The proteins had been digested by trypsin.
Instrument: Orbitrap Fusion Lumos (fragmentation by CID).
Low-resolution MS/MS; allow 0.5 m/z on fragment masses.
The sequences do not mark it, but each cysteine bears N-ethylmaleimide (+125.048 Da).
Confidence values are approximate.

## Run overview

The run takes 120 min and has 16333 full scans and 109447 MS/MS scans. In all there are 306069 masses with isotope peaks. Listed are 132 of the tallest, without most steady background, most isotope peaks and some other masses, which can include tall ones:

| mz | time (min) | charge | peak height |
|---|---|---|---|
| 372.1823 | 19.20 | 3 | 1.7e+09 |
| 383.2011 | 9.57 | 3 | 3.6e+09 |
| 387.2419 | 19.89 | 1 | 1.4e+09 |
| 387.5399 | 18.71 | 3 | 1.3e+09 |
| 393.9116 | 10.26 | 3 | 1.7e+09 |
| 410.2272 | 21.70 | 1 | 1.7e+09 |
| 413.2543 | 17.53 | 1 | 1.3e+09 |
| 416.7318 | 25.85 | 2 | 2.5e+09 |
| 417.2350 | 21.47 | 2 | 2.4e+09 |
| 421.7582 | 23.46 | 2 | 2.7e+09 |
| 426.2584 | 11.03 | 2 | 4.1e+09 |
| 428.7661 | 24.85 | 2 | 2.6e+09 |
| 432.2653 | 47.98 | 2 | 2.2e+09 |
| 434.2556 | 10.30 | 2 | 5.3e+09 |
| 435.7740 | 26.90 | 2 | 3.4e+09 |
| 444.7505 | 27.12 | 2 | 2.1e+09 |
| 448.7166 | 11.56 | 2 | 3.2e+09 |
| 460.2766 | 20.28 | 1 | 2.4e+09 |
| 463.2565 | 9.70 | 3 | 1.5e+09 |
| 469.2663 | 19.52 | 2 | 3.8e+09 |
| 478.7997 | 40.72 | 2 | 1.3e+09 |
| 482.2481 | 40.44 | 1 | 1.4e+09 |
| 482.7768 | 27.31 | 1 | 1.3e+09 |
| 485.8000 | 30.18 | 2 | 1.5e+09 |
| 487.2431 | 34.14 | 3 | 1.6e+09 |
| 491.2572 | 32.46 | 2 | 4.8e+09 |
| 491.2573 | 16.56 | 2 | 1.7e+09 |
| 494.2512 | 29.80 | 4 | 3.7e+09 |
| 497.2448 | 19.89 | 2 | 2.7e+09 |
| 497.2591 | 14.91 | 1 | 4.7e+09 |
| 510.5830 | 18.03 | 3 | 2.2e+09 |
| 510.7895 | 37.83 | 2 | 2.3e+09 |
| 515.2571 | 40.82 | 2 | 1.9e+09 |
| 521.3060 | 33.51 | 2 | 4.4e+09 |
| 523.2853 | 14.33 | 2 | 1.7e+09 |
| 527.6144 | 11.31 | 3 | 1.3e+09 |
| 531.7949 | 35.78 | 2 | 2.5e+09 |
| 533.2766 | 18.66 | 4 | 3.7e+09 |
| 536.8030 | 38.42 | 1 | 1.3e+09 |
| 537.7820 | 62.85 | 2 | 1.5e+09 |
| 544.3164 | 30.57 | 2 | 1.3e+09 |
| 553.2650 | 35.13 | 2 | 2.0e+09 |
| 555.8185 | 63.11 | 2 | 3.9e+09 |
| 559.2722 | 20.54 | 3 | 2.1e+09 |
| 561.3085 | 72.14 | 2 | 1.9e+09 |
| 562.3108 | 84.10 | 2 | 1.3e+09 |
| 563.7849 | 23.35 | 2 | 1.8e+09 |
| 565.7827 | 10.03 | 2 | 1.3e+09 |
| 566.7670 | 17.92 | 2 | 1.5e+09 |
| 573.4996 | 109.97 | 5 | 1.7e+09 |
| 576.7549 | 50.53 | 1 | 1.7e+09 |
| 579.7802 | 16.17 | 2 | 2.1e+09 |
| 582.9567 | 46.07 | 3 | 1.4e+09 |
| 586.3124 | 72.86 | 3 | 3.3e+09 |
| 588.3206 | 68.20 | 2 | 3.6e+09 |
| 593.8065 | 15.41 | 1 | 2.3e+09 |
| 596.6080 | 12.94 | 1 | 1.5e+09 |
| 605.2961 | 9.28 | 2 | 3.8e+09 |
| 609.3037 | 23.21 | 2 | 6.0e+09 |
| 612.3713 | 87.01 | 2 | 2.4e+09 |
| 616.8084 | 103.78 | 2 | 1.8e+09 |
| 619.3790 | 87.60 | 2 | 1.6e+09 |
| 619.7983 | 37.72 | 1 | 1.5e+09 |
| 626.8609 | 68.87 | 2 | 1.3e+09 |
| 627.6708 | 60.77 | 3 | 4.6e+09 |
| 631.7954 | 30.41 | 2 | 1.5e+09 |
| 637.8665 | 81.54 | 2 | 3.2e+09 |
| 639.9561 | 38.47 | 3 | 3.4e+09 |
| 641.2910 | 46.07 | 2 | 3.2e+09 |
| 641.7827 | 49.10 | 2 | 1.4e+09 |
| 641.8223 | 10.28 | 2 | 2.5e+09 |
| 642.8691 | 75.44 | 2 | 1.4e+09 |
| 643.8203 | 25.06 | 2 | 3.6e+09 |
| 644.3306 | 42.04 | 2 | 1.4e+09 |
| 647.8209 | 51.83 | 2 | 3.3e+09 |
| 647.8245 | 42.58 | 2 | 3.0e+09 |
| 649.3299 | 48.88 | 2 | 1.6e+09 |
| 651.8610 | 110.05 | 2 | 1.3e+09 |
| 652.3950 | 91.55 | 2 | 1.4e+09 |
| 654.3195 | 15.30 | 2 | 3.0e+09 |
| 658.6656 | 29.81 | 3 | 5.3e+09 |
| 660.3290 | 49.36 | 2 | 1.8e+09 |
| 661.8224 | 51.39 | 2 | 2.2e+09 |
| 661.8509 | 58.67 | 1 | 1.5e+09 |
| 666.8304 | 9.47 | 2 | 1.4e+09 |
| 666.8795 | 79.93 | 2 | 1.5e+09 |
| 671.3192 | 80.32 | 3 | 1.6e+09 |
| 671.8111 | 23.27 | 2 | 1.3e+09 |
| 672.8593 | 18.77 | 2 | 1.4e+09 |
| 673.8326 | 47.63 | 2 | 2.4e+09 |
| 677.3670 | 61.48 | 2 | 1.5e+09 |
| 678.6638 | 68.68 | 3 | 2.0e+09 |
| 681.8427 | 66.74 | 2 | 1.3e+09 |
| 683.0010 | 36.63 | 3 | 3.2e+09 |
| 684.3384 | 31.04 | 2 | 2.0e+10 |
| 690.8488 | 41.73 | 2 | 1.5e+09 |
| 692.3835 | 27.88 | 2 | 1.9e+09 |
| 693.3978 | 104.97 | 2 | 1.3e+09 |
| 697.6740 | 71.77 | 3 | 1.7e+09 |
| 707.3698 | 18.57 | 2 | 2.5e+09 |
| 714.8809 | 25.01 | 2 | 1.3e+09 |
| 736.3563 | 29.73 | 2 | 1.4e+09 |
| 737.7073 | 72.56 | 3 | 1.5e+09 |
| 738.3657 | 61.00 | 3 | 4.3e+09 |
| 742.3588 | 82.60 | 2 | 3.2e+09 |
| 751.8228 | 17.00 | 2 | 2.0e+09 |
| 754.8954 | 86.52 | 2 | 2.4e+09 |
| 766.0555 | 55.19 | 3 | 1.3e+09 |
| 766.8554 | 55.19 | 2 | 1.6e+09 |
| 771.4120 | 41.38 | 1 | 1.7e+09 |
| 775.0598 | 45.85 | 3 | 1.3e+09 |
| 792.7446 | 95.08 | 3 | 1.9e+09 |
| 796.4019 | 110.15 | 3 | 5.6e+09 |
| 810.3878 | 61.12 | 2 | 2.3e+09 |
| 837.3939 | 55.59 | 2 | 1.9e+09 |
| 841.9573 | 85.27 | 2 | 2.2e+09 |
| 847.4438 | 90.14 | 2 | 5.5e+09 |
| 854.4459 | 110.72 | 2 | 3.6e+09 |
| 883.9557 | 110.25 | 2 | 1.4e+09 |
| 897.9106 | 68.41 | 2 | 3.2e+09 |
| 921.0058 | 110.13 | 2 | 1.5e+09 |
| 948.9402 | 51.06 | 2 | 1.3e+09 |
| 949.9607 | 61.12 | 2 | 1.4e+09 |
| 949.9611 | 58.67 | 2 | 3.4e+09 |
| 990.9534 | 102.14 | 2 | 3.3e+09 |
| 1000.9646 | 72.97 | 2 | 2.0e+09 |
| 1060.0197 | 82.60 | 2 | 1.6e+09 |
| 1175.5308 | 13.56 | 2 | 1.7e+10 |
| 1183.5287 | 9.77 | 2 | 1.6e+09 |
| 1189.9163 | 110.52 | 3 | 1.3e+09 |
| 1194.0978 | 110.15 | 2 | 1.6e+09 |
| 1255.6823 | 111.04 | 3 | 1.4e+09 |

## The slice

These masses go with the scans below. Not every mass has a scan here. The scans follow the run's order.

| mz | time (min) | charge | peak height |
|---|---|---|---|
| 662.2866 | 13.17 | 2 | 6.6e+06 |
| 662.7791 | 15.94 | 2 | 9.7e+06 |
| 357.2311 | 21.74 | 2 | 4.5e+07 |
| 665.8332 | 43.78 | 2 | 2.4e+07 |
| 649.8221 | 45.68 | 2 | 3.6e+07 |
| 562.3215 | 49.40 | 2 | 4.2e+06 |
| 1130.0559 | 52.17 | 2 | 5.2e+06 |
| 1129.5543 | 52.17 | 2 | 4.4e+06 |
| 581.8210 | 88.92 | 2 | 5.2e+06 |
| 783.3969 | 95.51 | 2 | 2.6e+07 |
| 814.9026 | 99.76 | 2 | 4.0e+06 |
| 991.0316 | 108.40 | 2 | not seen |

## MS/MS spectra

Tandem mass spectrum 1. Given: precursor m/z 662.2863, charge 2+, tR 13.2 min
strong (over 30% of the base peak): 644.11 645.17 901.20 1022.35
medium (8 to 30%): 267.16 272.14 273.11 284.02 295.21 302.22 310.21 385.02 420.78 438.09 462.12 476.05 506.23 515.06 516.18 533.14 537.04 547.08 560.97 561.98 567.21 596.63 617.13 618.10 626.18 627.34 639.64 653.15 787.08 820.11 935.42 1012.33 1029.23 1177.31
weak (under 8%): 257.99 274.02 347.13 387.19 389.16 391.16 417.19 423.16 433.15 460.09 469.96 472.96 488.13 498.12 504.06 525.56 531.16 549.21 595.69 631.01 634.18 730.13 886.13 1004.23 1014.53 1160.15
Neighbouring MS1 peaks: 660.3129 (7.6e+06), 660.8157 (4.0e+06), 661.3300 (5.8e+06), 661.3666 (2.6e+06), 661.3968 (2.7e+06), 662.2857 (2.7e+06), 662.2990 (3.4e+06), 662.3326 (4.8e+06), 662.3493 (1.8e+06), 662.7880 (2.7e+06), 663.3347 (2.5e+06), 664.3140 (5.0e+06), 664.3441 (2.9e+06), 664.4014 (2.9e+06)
Annotated peaks: 310.21 = y2 | 423.16 = b3 | 438.09 = y3 | 515.06 = y8++ | 537.04 = b4 | 549.21 = y4-H2O | 567.21 = y4 | 596.63 = y9++ | 653.15 = prec-H2O++ | 730.13 = y5 | 787.08 = y6 | 886.13 = b7 | 901.20 = y7 | 1012.33 = y8-NH3 | 1029.23 = y8 | 1160.15 = b9-NH3 | 1177.31 = b9
Interpretation: MYQNGYEQYK (prob. 99%)

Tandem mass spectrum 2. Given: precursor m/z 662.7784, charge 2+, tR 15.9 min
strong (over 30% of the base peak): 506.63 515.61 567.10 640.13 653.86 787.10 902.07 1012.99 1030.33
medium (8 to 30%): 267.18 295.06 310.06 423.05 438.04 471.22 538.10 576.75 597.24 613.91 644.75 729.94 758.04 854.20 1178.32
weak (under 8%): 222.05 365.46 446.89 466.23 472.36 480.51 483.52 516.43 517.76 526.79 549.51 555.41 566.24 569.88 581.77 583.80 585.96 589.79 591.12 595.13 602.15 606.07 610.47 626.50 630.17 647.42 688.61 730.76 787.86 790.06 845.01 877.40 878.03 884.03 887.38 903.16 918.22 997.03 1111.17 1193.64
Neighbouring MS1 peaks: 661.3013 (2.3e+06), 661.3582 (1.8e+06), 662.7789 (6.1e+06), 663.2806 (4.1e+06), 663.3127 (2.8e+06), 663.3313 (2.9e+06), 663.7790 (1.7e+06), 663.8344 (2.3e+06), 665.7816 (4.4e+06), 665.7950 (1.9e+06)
Against scan 1, the neutral mass is about 0.98 Da heavier. Shared peaks include scan 1's b3, y2, y3, y4 and y6.
Annotated peaks: 267.18 = a2 | 295.06 = b2 | 310.06 = y2 | 423.05 = b3 | 438.04 = y3 | 506.63 = y8-H2O++ | 515.61 = y8++ | 538.10 = b4 | 567.10 = y4 | 595.13 = b5 | 597.24 = y9++ | 653.86 = prec-H2O++ | 758.04 = b6 | 787.10 = y6 | 887.38 = b7 | 902.07 = y7 | 903.16 = y7 iso1 | 1030.33 = y8 | 1178.32 = b9
Interpretation: MYQN(deam)GYEQYK (prob. 99%)

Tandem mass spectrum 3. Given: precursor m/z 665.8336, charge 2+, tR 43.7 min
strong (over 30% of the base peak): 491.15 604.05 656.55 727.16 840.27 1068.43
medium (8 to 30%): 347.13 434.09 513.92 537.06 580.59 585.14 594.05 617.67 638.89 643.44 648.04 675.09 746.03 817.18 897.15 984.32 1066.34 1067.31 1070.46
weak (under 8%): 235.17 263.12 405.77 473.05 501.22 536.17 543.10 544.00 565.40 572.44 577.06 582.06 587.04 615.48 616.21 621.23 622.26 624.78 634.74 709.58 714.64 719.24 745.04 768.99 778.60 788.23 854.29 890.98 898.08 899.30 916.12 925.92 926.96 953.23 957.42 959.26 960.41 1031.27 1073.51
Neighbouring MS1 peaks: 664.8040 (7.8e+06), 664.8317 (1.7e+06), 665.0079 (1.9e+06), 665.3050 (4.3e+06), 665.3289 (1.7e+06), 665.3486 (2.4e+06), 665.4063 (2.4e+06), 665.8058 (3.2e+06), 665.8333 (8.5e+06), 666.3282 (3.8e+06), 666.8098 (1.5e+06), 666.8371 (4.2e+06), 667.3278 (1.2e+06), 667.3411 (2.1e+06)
Annotated peaks: 347.13 = y3 | 434.09 = y4 | 473.05 = y5-H2O | 491.15 = y5 | 513.92 = b5 | 580.59 = y12++ | 585.14 = b6 | 587.04 = y6-NH3 | 604.05 = y6 | 656.55 = prec-H2O++ | 675.09 = y7 | 727.16 = b8 | 746.03 = y8 | 817.18 = y9 | 840.27 = b9 | 897.15 = b10 | 898.08 = b10 iso1 | 899.30 = y10-NH3 | 984.32 = b11 | 1031.27 = y11
Interpretation: AVEDVAAALGSDGR (prob. 99%)

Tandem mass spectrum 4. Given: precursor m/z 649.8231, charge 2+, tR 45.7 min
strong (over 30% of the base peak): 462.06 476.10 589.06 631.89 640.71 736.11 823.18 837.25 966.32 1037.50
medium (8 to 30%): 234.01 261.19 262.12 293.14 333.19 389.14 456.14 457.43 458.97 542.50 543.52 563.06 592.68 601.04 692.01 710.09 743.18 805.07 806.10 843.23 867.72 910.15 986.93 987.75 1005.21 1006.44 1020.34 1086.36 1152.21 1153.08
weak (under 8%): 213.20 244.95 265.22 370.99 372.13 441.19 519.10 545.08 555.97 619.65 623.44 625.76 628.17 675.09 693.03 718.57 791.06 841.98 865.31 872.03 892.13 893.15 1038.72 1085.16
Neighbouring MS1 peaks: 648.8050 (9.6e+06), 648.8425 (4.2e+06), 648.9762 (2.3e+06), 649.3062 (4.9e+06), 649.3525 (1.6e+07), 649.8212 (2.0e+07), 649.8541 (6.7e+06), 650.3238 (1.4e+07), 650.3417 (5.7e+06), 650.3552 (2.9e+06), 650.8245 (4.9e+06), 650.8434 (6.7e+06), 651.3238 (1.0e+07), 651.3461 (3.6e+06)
Annotated peaks: 234.01 = a2 | 244.95 = b2-NH3 | 261.19 = y2 | 262.12 = b2 | 333.19 = b3 | 370.99 = y3-H2O | 372.13 = y3-NH3 | 389.14 = y3 | 458.97 = y4-NH3 | 462.06 = b4 | 476.10 = y4 | 519.10 = y9++ | 545.08 = b5-H2O | 563.06 = b5 | 589.06 = y5 | 592.68 = y10++ | 640.71 = prec-H2O++ | 692.01 = b6-H2O | 710.09 = b6 | 736.11 = y6 | 805.07 = b7-H2O | 806.10 = b7-NH3 | 823.18 = b7 | 837.25 = y7 | 892.13 = b8-H2O | 910.15 = b8 | 966.32 = y8 | 1020.34 = b9-H2O or y9-NH3 | 1037.50 = y9 | 1152.21 = b10
Interpretation: NFAETFISQNK (prob. 99%)

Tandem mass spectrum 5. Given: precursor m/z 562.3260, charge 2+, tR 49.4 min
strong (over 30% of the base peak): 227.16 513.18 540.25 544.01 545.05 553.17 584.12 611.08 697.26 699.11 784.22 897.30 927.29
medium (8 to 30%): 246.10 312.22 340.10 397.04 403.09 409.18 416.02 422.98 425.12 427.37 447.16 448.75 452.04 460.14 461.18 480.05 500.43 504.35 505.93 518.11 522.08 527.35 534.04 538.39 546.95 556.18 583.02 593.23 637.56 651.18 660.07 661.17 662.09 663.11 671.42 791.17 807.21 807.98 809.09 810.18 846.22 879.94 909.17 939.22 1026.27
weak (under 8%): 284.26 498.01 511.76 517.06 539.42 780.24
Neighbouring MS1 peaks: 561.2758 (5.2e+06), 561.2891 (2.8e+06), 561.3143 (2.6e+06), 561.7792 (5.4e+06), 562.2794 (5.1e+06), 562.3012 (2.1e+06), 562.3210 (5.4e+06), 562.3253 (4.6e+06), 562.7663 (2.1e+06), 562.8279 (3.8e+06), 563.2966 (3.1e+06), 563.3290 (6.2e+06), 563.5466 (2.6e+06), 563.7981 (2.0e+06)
Annotated peaks: 227.16 = b2 | 246.10 = y2 | 340.10 = b3 | 409.18 = b4-H2O | 416.02 = y4 | 513.18 = y5 | 522.08 = b5-H2O | 540.25 = b5 | 553.17 = prec-H2O++ | 584.12 = y6 | 593.23 = b6-H2O | 611.08 = b6 | 697.26 = y7 | 784.22 = y8 | 807.21 = b8 | 897.30 = y9 | 1026.27 = y10
Interpretation: PELSLAPVAAR (prob. 99%)

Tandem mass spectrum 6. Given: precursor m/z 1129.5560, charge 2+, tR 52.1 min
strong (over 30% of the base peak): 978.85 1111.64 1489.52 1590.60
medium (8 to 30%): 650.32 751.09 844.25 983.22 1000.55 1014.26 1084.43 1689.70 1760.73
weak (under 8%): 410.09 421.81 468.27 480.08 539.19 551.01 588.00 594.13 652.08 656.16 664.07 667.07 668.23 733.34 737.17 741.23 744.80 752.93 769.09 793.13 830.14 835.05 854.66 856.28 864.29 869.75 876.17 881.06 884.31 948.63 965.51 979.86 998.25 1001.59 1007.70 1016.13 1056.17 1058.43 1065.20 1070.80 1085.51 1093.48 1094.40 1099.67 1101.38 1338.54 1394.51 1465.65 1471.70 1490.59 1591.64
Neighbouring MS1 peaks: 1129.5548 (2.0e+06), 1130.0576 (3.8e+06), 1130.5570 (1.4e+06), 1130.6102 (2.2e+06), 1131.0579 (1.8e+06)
Annotated peaks: 480.08 = b5-H2O | 650.32 = b7-H2O | 664.07 = y6 | 668.23 = b7 | 741.23 = a8 | 751.09 = b8-H2O | 793.13 = y7 | 864.29 = y8 | 978.85 = y19++ | 1014.26 = y20++ | 1394.51 = b14 | 1465.65 = b15 | 1489.52 = y14 | 1490.59 = y14 iso1 | 1590.60 = y15 | 1591.64 = y15 iso1 | 1689.70 = y16 | 1760.73 = y17
Interpretation: ETAPVAVTPQTEAVAETSAEEK (prob. 90%)

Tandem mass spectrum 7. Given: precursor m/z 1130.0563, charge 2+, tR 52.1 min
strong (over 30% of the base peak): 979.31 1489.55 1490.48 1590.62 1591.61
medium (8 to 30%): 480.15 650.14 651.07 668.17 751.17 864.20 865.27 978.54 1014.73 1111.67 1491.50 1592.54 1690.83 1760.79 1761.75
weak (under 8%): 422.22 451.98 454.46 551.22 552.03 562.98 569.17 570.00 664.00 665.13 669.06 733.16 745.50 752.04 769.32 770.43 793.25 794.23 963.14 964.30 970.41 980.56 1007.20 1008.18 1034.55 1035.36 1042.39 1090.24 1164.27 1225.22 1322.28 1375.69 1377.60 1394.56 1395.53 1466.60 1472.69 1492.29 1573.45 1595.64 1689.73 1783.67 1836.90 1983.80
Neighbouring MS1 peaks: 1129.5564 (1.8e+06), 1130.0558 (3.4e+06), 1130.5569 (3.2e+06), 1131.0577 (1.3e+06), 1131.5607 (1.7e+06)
Annotated peaks: 480.15 = b5-H2O | 551.22 = b6-H2O | 569.17 = b6 | 650.14 = b7-H2O | 668.17 = b7 | 669.06 = b7 iso1 | 751.17 = b8-H2O | 752.04 = b8-H2O iso1 | 769.32 = b8 | 793.25 = y7 | 794.23 = y7 iso1 | 864.20 = y8 | 865.27 = y8 iso1 | 979.31 = y19++ | 1014.73 = y20++ | 1034.55 = y10 | 1377.60 = b14-NH3 | 1394.56 = b14 | 1472.69 = y14-NH3 | 1489.55 = y14 | 1590.62 = y15 | 1689.73 = y16 | 1760.79 = y17 | 1836.90 = b19-NH3
Interpretation: ETAPVAVTPQTEAVAETSAEEK at M+1 (prob. 65%); else ETAPVAVTPQ(deam)TEAVAETSAEEK (prob. 30%)

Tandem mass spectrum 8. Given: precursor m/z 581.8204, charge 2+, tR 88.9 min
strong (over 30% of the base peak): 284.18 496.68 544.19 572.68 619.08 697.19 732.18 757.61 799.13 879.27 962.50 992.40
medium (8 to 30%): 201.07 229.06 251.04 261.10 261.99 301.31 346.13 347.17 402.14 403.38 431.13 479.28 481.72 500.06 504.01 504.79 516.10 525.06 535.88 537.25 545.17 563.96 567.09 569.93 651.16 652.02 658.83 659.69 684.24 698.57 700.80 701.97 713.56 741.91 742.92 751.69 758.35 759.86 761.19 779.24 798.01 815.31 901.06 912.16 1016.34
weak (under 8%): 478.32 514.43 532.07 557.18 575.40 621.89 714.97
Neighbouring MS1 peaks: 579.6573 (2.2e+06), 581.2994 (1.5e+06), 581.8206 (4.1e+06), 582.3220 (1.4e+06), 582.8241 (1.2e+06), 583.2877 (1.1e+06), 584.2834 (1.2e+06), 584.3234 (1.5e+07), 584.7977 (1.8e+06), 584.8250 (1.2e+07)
Annotated peaks: 261.99 = y2 | 284.18 = b3 | 431.13 = b4 | 496.68 = y8++ | 504.01 = y4 | 544.19 = b5 | 545.17 = b5 iso1 | 572.68 = prec-H2O++ | 619.08 = y5 | 732.18 = y6 | 879.27 = y7 | 992.40 = y8 | 1016.34 = b9
Interpretation: GIIFIDEIDK (prob. 99%)

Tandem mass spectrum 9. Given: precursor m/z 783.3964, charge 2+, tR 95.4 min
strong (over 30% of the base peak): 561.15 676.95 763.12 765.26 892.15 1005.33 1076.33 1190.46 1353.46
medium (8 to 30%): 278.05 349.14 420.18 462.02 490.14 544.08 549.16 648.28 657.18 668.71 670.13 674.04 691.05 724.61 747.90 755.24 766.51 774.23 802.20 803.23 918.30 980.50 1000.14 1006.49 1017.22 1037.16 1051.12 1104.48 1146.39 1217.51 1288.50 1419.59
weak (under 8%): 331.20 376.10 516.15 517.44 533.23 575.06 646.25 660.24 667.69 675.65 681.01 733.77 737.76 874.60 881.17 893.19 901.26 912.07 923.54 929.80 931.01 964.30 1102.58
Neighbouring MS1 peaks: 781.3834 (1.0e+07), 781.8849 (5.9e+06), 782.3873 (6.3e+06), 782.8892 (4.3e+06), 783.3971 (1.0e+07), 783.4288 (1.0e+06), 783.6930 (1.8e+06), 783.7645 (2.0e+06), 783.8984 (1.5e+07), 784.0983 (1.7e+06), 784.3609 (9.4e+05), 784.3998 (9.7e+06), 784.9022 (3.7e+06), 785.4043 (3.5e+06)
Annotated peaks: 278.05 = y2 | 349.14 = y3 | 376.10 = b3 | 420.18 = y4 | 462.02 = a4 | 490.14 = b4 | 533.23 = a5 | 544.08 = b5-NH3 | 549.16 = y5 | 561.15 = b5 | 646.25 = a6 | 648.28 = y6 | 657.18 = b6-NH3 | 676.95 = y12++ | 733.77 = y13++ | 763.12 = y7 | 774.23 = prec-H2O++ | 803.23 = b7 | 892.15 = y8 | 893.19 = y8 iso1 | 901.26 = b8-NH3 | 918.30 = b8 | 1005.33 = y9 | 1006.49 = y9 iso1 | 1017.22 = b9 | 1076.33 = y10 | 1146.39 = b10 | 1190.46 = y11 | 1217.51 = b11 | 1288.50 = b12 | 1353.46 = y12 | 1419.59 = b13
Interpretation: VIYNAIEDVEAAMK (prob. 99%)

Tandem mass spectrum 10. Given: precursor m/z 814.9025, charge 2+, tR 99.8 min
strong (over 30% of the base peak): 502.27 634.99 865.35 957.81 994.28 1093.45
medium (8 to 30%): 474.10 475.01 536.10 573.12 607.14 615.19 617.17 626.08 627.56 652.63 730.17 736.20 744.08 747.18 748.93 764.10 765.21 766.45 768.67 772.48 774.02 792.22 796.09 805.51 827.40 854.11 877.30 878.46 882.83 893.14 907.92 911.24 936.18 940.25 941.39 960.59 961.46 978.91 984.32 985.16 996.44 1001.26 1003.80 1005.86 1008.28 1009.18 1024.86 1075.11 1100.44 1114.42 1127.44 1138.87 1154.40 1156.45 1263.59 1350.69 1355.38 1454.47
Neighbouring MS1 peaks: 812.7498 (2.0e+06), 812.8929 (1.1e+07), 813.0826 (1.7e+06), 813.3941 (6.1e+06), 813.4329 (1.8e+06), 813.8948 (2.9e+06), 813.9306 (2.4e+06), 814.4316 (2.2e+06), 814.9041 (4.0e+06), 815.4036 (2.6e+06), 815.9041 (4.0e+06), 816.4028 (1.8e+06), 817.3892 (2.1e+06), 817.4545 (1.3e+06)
Annotated peaks: 502.27 = y4 | 536.10 = b5 | 573.12 = y5 | 607.14 = a6 | 617.17 = b6-H2O | 634.99 = b6 | 736.20 = y6 | 764.10 = b7 | 765.21 = b7 iso1 | 865.35 = y7 | 893.14 = b8 | 994.28 = y8 | 1093.45 = y9 | 1127.44 = b10 | 1263.59 = y11 | 1350.69 = y12 | 1355.38 = b12 | 1454.47 = b13
Interpretation: MFSGIVEEYAEVVR (prob. 99%)

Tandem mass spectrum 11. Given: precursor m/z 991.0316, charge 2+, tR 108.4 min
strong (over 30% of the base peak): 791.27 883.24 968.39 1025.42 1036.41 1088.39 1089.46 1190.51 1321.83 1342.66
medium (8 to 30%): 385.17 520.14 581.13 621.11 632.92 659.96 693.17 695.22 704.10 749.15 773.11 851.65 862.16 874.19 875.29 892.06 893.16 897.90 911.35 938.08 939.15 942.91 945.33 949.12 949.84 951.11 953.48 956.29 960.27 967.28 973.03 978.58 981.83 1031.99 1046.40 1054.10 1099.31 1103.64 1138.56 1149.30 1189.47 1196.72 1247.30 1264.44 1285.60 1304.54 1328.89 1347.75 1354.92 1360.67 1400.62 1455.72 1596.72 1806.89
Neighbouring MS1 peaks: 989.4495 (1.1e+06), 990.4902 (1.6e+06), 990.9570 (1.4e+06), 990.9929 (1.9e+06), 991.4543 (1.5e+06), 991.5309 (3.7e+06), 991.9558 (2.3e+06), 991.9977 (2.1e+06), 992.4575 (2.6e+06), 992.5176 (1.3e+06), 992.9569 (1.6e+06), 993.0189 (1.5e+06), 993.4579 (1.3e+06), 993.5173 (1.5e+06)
Annotated peaks: 385.17 = y3 | 695.22 = y6 | 883.24 = y17++ | 911.35 = y8 | 956.29 = b9 | 968.39 = y9 | 981.83 = prec-H2O++ | 1025.42 = y10 | 1138.56 = y11 | 1285.60 = y12 | 1342.66 = y13 | 1400.62 = b14 | 1455.72 = y14 | 1596.72 = b16 | 1806.89 = b18
Interpretation: NTPNVIGFLGGSENPVPLR (prob. 99%)

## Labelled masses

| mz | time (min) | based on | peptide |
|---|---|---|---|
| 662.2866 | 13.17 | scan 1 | MYQNGYEQYK |
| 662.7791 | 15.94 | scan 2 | MYQN(deam)GYEQYK |
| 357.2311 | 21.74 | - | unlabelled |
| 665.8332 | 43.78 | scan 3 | AVEDVAAALGSDGR |
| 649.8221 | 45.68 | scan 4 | NFAETFISQNK |
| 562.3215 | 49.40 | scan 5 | PELSLAPVAAR |
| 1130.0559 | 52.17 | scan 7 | ETAPVAVTPQTEAVAETSAEEK at M+1 (uncertain) |
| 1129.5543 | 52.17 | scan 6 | ETAPVAVTPQTEAVAETSAEEK |
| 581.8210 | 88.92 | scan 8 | GIIFIDEIDK |
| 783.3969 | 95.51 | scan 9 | VIYNAIEDVEAAMK |
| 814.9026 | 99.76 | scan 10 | MFSGIVEEYAEVVR |
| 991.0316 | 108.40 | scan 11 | NTPNVIGFLGGSENPVPLR |